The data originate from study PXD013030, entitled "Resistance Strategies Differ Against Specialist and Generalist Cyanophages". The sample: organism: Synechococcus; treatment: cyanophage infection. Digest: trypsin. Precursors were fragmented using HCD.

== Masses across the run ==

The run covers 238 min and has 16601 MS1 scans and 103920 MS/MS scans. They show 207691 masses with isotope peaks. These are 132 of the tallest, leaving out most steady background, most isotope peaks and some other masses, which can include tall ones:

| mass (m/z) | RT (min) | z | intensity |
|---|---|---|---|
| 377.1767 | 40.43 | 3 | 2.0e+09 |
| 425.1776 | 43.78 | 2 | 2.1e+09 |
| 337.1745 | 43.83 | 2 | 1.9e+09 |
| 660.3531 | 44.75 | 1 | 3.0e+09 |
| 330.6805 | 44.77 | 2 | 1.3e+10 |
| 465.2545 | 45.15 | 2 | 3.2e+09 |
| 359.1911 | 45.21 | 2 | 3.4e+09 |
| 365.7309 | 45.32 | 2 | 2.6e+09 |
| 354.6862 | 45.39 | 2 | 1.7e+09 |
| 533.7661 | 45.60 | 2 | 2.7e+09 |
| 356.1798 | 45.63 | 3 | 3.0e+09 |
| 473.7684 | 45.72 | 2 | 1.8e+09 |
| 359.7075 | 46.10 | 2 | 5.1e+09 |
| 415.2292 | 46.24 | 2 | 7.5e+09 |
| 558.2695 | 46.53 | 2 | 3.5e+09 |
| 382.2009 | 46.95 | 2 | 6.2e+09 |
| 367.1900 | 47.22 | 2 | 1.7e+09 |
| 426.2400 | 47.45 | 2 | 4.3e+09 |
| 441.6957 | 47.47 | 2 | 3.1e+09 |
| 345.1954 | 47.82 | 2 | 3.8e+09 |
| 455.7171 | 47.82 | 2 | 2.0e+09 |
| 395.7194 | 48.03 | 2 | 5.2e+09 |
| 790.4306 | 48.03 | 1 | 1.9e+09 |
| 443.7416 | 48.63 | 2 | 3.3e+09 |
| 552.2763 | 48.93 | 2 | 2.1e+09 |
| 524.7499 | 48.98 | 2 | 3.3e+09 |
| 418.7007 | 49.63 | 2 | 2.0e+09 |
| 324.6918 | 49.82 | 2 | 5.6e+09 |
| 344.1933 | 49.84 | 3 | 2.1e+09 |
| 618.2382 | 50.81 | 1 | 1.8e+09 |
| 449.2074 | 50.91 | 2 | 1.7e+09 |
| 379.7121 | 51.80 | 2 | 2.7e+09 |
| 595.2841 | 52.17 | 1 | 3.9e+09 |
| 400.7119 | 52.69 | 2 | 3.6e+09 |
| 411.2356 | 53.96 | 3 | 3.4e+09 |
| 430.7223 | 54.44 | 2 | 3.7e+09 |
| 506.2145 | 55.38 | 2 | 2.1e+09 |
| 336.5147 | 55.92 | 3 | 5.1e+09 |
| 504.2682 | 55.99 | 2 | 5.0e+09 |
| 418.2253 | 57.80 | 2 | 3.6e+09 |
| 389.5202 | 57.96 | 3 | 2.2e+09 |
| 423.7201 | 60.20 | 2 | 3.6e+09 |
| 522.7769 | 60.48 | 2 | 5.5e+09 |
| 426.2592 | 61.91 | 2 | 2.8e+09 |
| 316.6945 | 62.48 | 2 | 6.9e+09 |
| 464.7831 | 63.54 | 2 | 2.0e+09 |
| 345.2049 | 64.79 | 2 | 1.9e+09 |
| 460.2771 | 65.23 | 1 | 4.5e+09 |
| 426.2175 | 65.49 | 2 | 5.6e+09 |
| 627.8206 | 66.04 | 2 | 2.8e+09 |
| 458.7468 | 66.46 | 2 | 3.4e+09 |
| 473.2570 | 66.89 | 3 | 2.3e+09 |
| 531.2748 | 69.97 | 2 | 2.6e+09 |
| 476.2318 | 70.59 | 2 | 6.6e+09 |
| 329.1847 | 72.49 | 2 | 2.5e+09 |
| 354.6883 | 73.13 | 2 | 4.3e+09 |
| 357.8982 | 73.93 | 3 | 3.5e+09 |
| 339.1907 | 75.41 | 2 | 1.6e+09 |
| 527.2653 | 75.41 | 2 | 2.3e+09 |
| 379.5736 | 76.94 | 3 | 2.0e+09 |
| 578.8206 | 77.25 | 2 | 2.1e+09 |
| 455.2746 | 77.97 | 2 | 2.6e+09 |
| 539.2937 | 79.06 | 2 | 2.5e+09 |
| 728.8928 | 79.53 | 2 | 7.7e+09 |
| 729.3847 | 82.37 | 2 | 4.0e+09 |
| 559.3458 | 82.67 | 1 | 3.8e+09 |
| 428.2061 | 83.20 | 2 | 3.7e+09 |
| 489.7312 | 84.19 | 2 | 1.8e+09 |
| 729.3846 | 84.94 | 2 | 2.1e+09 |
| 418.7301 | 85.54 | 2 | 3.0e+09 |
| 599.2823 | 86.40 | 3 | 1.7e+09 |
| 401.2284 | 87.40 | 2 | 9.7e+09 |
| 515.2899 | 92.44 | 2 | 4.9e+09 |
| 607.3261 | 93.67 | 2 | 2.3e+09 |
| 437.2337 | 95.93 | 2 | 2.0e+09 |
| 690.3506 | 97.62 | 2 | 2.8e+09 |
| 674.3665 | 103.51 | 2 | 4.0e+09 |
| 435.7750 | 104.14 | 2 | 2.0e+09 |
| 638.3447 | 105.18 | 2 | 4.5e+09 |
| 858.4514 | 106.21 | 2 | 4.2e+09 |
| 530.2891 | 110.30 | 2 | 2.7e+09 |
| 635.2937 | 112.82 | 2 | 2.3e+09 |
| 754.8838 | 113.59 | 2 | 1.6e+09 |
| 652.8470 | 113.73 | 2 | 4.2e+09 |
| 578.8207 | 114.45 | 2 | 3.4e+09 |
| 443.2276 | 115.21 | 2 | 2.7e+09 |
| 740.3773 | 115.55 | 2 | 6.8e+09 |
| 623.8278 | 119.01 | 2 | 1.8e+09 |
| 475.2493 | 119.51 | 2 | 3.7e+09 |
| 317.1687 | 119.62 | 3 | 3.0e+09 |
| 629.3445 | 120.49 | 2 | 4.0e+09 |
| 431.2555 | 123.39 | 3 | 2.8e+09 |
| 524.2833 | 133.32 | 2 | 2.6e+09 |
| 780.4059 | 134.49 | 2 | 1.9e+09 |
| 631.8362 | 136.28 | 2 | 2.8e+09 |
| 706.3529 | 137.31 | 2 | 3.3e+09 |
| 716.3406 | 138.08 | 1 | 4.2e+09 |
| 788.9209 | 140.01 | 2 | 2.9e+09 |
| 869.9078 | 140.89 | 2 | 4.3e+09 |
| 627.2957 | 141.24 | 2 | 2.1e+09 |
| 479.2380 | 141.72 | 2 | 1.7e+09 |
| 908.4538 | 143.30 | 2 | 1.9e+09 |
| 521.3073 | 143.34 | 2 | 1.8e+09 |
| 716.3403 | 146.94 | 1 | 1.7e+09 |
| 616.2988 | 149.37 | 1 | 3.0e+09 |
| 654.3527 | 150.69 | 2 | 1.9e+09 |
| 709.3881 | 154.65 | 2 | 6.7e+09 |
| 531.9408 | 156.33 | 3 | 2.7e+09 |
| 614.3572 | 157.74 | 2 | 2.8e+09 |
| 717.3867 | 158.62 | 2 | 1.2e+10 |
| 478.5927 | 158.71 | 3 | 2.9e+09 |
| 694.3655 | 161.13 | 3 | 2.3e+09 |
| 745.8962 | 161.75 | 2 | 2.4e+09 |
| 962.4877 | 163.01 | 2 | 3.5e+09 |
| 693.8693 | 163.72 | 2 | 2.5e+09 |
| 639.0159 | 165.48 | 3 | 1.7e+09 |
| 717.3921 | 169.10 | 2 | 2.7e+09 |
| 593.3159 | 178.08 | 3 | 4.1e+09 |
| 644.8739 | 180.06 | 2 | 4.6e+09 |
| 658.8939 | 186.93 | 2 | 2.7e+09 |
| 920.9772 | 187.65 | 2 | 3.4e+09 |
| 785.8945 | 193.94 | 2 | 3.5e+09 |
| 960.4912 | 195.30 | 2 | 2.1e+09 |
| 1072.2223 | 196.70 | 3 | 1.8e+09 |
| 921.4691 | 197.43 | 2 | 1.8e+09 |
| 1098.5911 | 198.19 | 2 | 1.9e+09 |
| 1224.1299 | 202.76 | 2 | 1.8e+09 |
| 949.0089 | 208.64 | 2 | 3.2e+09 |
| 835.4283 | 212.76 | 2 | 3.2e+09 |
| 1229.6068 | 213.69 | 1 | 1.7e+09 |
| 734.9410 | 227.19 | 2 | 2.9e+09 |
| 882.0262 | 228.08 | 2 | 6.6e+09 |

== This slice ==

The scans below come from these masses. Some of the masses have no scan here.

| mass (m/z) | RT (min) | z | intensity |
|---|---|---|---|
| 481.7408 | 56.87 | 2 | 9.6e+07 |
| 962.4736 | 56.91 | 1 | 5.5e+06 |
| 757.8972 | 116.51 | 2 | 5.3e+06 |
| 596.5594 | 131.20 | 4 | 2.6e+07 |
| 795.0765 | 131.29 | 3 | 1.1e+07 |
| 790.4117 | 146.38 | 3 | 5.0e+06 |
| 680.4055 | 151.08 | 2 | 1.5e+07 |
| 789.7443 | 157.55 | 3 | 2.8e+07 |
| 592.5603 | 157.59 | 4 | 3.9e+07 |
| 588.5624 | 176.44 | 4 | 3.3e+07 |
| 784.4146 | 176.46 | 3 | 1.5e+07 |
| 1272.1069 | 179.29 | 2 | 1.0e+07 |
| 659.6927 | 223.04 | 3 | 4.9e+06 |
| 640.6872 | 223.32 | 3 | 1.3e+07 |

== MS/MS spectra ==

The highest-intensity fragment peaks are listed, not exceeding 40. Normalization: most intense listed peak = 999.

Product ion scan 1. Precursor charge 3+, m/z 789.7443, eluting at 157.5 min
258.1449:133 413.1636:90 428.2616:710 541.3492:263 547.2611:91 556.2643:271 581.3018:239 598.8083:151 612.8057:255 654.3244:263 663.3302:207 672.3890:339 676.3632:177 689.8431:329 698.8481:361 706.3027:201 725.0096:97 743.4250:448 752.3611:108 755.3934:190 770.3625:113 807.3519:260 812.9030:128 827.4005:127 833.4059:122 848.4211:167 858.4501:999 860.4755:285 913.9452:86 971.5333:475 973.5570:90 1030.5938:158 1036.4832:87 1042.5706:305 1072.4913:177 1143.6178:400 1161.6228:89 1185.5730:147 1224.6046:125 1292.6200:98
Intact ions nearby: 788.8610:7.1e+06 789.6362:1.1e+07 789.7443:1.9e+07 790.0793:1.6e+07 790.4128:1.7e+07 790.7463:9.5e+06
Best match: KSVHEPM(+15.99)QTGITAIDAMIPVGR
Reliability: 90%
Assigned peaks:
m/z 428.2616: y4+
m/z 541.3492: y5+
m/z 547.2611: b10-H2O++
m/z 556.2643: b10++
m/z 581.3018: b5+
m/z 612.8057: b11++
m/z 654.3244: b12-H2O++
m/z 663.3302: b12++
m/z 672.3890: y6+
m/z 689.8431: b13-H2O++
m/z 698.8481: b13++
m/z 743.4250: y7+
m/z 755.3934: b14++
m/z 812.9030: b15++
m/z 848.4211: b16++
m/z 858.4501: y8+
m/z 913.9452: b17++
m/z 971.5333: y9+
m/z 1036.4832: b9-H2O+
m/z 1042.5706: y10+
m/z 1143.6178: y11+
m/z 1224.6046: b11+

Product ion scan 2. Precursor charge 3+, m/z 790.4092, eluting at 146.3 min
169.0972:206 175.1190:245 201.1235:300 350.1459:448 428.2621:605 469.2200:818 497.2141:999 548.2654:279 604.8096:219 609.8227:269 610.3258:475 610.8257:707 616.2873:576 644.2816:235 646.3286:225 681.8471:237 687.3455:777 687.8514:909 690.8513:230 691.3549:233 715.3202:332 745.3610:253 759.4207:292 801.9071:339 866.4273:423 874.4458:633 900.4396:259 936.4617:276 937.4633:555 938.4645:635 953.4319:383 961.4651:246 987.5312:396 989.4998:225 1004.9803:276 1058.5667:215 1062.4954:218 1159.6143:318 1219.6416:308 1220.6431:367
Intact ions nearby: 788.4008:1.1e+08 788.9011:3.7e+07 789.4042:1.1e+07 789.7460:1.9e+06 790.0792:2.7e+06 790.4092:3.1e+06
Best match: KSVHEPMQTGITAIDAM(+15.99)IPVGR at M+2
Reliability: 90%
Assigned peaks:
m/z 175.1190: y1+
m/z 428.2621: y4+
m/z 548.2654: b10++
m/z 604.8096: b11++
m/z 646.3286: b12-H2O++
m/z 681.8471: b13-H2O++
m/z 690.8513: b13++
m/z 691.3549: b13++ iso1
m/z 759.4207: y7+
m/z 874.4458: y8+
m/z 937.4633: b8+
m/z 938.4645: b8+ iso1
m/z 987.5312: y9+
m/z 1058.5667: y10+
m/z 1159.6143: y11+

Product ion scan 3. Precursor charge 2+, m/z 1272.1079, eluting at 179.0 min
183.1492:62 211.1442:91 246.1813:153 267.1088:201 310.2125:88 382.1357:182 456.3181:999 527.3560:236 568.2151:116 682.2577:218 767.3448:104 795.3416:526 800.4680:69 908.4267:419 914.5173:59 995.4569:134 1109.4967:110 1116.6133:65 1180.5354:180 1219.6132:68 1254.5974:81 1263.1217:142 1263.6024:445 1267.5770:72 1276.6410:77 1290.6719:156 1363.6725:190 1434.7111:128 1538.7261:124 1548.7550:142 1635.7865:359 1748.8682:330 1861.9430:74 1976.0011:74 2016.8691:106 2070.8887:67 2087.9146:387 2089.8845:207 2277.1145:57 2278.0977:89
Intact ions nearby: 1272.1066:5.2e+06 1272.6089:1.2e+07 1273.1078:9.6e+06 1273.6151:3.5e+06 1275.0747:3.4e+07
Best match: HEDWNILSNASC(+57.02)TTNC(+57.02)LAPIVK
Reliability: 99%
Assigned peaks:
m/z 183.1492: PI-CO internal
m/z 211.1442: PI internal
m/z 246.1813: y2+
m/z 267.1088: b2+
m/z 310.2125: PIV internal
m/z 382.1357: b3+
m/z 456.3181: y4+
m/z 527.3560: y5+
m/z 568.2151: b4+
m/z 682.2577: b5+
m/z 767.3448: a6+
m/z 795.3416: b6+
m/z 800.4680: y7+
m/z 908.4267: b7+
m/z 914.5173: y8+
m/z 995.4569: b8+
m/z 1109.4967: b9+
m/z 1116.6133: y10+
m/z 1180.5354: b10+
m/z 1263.6024: prec-NH3++
m/z 1267.5770: b11+
m/z 1276.6410: y11+
m/z 1363.6725: y12+
m/z 1434.7111: y13+
m/z 1548.7550: y14+
m/z 1635.7865: y15+
m/z 1748.8682: y16+
m/z 1861.9430: y17+
m/z 1976.0011: y18+
m/z 2016.8691: b17+
m/z 2277.1145: y20+

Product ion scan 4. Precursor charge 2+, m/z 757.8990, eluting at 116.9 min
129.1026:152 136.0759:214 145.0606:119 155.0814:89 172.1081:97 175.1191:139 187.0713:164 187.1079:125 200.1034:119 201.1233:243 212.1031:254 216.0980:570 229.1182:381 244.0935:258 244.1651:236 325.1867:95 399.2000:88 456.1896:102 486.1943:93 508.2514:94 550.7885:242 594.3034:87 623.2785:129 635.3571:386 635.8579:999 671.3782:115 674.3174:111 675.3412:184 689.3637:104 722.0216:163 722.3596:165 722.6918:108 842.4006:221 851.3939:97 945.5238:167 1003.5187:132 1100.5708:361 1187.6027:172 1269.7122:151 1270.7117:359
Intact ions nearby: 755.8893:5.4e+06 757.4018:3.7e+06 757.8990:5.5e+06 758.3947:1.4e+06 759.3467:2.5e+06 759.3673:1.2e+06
Best match: VEVSPSGAVTLN(+0.98)GQR
Reliability: 70%
Lower-ranked matches: VEVSPSGAVTLNGQ(+0.98)R 5%; anything else 25%
These differ only in where the modification sits.
Assigned peaks (best match):
m/z 175.1191: y1+
m/z 201.1233: a2+
m/z 216.0980: SGA internal
m/z 229.1182: b2+
m/z 550.7885: y11++
m/z 594.3034: y12++
m/z 689.3637: y6+
m/z 1003.5187: y10+
m/z 1100.5708: y11+
m/z 1187.6027: y12+

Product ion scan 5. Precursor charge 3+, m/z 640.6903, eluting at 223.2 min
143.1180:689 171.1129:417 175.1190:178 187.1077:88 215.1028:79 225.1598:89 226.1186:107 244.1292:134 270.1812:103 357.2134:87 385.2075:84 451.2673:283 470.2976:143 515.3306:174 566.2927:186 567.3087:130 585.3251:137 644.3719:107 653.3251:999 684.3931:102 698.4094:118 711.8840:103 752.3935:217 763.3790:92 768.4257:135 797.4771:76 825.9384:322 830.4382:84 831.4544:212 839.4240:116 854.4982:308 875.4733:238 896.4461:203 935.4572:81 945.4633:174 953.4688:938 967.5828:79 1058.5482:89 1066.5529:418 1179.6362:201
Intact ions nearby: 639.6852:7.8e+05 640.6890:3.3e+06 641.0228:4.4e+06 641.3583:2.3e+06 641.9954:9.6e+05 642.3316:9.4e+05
Best match: GLVDLDKLLGGSVSDYIR
Reliability: 99%
Assigned peaks:
m/z 143.1180: a2+
m/z 171.1129: b2+
m/z 175.1190: y1+
m/z 187.1077: SV internal
m/z 215.1028: VD internal
m/z 244.1292: DK internal
m/z 270.1812: b3+
m/z 357.2134: a4+
m/z 385.2075: b4+
m/z 451.2673: y3+
m/z 470.2976: LDKL internal
m/z 566.2927: y4+
m/z 653.3251: y5+
m/z 711.8840: y13++
m/z 752.3935: y6+
m/z 768.4257: y14++
m/z 825.9384: y15++
m/z 839.4240: y7+
m/z 854.4982: b8+
m/z 875.4733: y16++
m/z 896.4461: y8+
m/z 935.4572: y9-H2O+
m/z 953.4688: y9+
m/z 967.5828: b9+
m/z 1066.5529: y10+
m/z 1179.6362: y11+

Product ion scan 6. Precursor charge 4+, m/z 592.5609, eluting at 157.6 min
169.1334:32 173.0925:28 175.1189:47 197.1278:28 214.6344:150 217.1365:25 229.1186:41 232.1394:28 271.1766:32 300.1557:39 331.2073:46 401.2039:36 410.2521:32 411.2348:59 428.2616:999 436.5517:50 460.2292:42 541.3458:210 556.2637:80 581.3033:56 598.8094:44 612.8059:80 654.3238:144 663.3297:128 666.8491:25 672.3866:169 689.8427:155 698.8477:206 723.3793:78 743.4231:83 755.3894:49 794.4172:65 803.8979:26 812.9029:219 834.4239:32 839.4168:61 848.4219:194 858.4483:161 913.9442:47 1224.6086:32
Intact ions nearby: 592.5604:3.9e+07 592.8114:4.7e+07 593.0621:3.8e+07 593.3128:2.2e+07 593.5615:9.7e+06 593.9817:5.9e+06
The same neutral mass as scan 1, in a different charge state and at about the same time. The peaks in common include that scan's b15++, b16++, b17++, y4+, y5+, y6+, y7+ and y8+.
Best match: KSVHEPM(+15.99)QTGITAIDAMIPVGR
Reliability: 99%
Assigned peaks:
m/z 169.1334: PV-CO internal
m/z 173.0925: TA internal
m/z 175.1189: y1+
m/z 197.1278: PV internal
m/z 214.6344: y4++
m/z 229.1186: ID internal
m/z 232.1394: y2+
m/z 271.1766: y5++
m/z 300.1557: AID internal
m/z 331.2073: y3+
m/z 401.2039: TAID internal
m/z 410.2521: y4-H2O+
m/z 411.2348: y4-NH3+
m/z 428.2616: y4+
m/z 541.3458: y5+
m/z 556.2637: b10++
m/z 581.3033: b5+
m/z 612.8059: b11++
m/z 654.3238: b12-H2O++
m/z 663.3297: b12++
m/z 672.3866: y6+
m/z 689.8427: b13-H2O++
m/z 698.8477: b13++
m/z 743.4231: y7+
m/z 755.3894: b14++
m/z 803.8979: b15-H2O++
m/z 812.9029: b15++
m/z 839.4168: b16-H2O++
m/z 848.4219: b16++
m/z 858.4483: y8+
m/z 913.9442: b17++
m/z 1224.6086: b11+

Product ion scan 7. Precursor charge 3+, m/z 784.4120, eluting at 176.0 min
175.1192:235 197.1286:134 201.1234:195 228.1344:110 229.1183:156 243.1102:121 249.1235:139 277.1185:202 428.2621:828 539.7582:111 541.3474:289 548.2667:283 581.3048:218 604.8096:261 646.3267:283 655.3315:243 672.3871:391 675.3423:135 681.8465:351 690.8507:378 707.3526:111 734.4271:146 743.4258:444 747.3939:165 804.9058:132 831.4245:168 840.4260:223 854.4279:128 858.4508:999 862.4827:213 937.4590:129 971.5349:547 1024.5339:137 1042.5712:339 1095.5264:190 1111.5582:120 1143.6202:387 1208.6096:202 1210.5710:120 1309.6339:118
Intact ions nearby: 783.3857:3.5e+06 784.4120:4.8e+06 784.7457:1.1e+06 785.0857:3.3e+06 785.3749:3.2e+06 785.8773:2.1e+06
Relative to scan 1, this peptide measures about 16.00 Da lighter. Shared peaks include scan 1's y4+, y5+, y6+, y7+, y8+, y9+, y10+ and y11+. Shifted by that mass, divided by the ion's charge: scan 1's b10++ to 548.2667, b11+ to 1208.6096, b11++ to 604.8096, b12++ to 655.3315, b13++ to 690.8507.
Best match: KSVHEPMQTGITAIDAMIPVGR
Reliability: 99%
Assigned peaks:
m/z 175.1192: y1+
m/z 197.1286: PV internal
m/z 201.1234: ID-CO internal
m/z 229.1183: ID internal
m/z 428.2621: y4+
m/z 539.7582: b10-NH3++
m/z 541.3474: y5+
m/z 548.2667: b10++
m/z 581.3048: b5+
m/z 604.8096: b11++
m/z 646.3267: b12-H2O++
m/z 655.3315: b12++
m/z 672.3871: y6+
m/z 681.8465: b13-H2O++
m/z 690.8507: b13++
m/z 743.4258: y7+
m/z 747.3939: b14++
m/z 804.9058: b15++
m/z 831.4245: b16-H2O++
m/z 840.4260: b16++
m/z 858.4508: y8+
m/z 937.4590: b8+
m/z 971.5349: y9+
m/z 1042.5712: y10+
m/z 1095.5264: b10+
m/z 1143.6202: y11+
m/z 1208.6096: b11+

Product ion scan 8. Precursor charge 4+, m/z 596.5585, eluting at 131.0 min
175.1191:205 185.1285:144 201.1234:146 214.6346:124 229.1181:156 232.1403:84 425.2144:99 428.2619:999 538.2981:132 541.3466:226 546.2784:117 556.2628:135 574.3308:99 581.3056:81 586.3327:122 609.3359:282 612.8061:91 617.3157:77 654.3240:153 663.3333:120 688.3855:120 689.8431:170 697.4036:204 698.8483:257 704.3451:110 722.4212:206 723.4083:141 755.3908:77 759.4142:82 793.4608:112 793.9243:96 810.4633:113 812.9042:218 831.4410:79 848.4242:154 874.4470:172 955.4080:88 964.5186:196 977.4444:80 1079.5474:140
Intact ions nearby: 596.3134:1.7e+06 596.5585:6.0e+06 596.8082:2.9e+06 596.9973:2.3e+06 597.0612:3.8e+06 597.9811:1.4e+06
Relative to scan 6, this peptide measures about 15.99 Da heavier. Shared peaks include that scan's b14++, b15++, b16++, y1+, y2+, y4+, y4++ and y5+. Shifted by that mass: scan 6's y6+ to 688.3855, y7+ to 759.4142, y8+ to 874.4470.
Best match: KSVHEPM(+15.99)QTGITAIDAM(+15.99)IPVGR
Reliability: 99%
Assigned peaks:
m/z 175.1191: y1+
m/z 185.1285: AI internal
m/z 201.1234: ID-CO internal
m/z 214.6346: y4++
m/z 229.1181: ID internal
m/z 232.1403: y2+
m/z 428.2619: y4+
m/z 541.3466: y5+
m/z 556.2628: b10++
m/z 581.3056: b5+
m/z 612.8061: b11++
m/z 654.3240: b12-H2O++
m/z 663.3333: b12++
m/z 688.3855: y6+
m/z 689.8431: b13-H2O++
m/z 698.8483: b13++
m/z 755.3908: b14++
m/z 759.4142: y7+
m/z 812.9042: b15++
m/z 848.4242: b16++
m/z 874.4470: y8+

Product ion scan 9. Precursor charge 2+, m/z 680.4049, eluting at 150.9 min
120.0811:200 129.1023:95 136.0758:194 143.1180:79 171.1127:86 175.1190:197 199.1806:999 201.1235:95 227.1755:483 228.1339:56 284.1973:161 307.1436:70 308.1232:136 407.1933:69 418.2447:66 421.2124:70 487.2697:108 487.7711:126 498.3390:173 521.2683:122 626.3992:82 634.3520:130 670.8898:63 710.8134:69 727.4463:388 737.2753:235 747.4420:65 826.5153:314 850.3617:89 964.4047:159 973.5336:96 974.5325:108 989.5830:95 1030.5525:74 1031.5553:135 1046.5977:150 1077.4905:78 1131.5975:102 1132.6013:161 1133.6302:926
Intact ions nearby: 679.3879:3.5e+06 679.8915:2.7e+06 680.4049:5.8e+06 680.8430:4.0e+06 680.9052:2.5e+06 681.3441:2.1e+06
Best match: IISGYVTQPLLR
Reliability: 99%
Assigned peaks:
m/z 136.0758: imm Y
m/z 175.1190: y1+
m/z 199.1806: a2+
m/z 201.1235: IS internal
m/z 227.1755: b2+
m/z 308.1232: SGY internal
m/z 407.1933: SGYV internal
m/z 498.3390: y4+
m/z 626.3992: y5+
m/z 727.4463: y6+
m/z 826.5153: y7+
m/z 989.5830: y8+
m/z 1046.5977: y9+
m/z 1133.6302: y10+

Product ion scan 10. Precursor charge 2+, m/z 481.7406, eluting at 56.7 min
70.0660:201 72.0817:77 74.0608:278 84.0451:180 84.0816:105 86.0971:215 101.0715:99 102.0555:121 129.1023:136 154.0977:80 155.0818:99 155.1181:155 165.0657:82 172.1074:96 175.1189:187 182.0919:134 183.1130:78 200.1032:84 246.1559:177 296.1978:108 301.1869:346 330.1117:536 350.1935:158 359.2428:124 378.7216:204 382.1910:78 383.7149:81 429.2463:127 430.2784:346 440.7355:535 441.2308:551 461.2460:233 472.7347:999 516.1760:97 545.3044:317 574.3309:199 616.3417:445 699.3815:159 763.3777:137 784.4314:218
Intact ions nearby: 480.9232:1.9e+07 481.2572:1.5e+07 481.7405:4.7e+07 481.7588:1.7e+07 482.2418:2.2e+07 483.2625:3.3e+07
Best match: QAM(+15.99)ADALAR
Reliability: 99%
Assigned peaks:
m/z 84.0451: imm Q-NH3
m/z 86.0971: imm L/I
m/z 101.0715: a1+
m/z 172.1074: a2+
m/z 175.1189: y1+
m/z 182.0919: b2-H2O+
m/z 200.1032: b2+
m/z 246.1559: y2+
m/z 330.1117: b3-NH3+
m/z 350.1935: y7-CH4SO++
m/z 359.2428: y3+
m/z 382.1910: y7++
m/z 430.2784: y4+
m/z 472.7347: prec-H2O++
m/z 516.1760: b5-NH3+
m/z 545.3044: y5+
m/z 616.3417: y6+
m/z 699.3815: y7-CH4SO+
m/z 763.3777: y7+

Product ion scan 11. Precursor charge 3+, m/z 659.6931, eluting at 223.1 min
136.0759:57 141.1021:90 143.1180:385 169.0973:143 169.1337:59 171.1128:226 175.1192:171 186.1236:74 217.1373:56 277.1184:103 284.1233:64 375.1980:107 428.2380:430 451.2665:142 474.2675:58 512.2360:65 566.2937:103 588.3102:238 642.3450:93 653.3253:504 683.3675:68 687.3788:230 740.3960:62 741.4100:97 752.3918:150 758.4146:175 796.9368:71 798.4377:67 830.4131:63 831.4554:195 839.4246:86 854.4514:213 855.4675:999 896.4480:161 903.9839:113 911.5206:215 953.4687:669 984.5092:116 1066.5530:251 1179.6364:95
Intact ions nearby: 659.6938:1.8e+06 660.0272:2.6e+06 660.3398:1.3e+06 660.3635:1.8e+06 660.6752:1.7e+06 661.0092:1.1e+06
Compared with scan 5, this peptide measures about 57.01 Da heavier. The peaks in common include that scan's y4+, y5+, y6+, y7+, y8+, y9+, y10+ and y11+. Shifted by that mass, divided by the ion's charge: that scan's b8+ to 911.5206, y13++ to 740.3960, y14++ to 796.9368, y15++ to 854.4514, y16++ to 903.9839.
Best match: GLVDLDK(+57.02)LLGGSVSDYIR
Reliability: 60%
Lower-ranked matches: GLVDLD(+57.02)KLLGGSVSDYIR 15%; anything else 25%
These differ only in where the modification sits.
Assigned peaks (best match):
m/z 136.0759: imm Y
m/z 143.1180: a2+
m/z 171.1128: b2+
m/z 175.1192: y1+
m/z 451.2665: y3+
m/z 566.2937: y4+
m/z 653.3253: y5+
m/z 740.3960: y13++
m/z 752.3918: y6+
m/z 796.9368: y14++
m/z 798.4377: b7+
m/z 839.4246: y7+
m/z 854.4514: y15++
m/z 896.4480: y8+
m/z 903.9839: y16++
m/z 911.5206: b8+
m/z 953.4687: y9+
m/z 1066.5530: y10+
m/z 1179.6364: y11+

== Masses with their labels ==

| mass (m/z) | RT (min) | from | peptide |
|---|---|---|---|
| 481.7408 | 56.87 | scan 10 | QAM(+15.99)ADALAR |
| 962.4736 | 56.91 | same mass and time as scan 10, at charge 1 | QAM(+15.99)ADALAR |
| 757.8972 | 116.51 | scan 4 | VEVSPSGAVTLN(+0.98)GQR (uncertain) |
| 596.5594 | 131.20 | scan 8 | KSVHEPM(+15.99)QTGITAIDAM(+15.99)IPVGR |
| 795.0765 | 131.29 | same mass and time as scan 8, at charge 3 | KSVHEPM(+15.99)QTGITAIDAM(+15.99)IPVGR |
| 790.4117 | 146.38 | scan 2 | KSVHEPMQTGITAIDAM(+15.99)IPVGR at M+2 |
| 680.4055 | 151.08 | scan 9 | IISGYVTQPLLR |
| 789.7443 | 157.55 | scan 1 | KSVHEPM(+15.99)QTGITAIDAMIPVGR |
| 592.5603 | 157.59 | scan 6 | KSVHEPM(+15.99)QTGITAIDAMIPVGR |
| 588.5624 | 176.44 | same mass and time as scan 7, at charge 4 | KSVHEPMQTGITAIDAMIPVGR |
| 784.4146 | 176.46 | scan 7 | KSVHEPMQTGITAIDAMIPVGR |
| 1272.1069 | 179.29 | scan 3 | HEDWNILSNASC(+57.02)TTNC(+57.02)LAPIVK |
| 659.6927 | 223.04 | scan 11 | GLVDLDK(+57.02)LLGGSVSDYIR (uncertain) |
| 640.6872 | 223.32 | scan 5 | GLVDLDKLLGGSVSDYIR |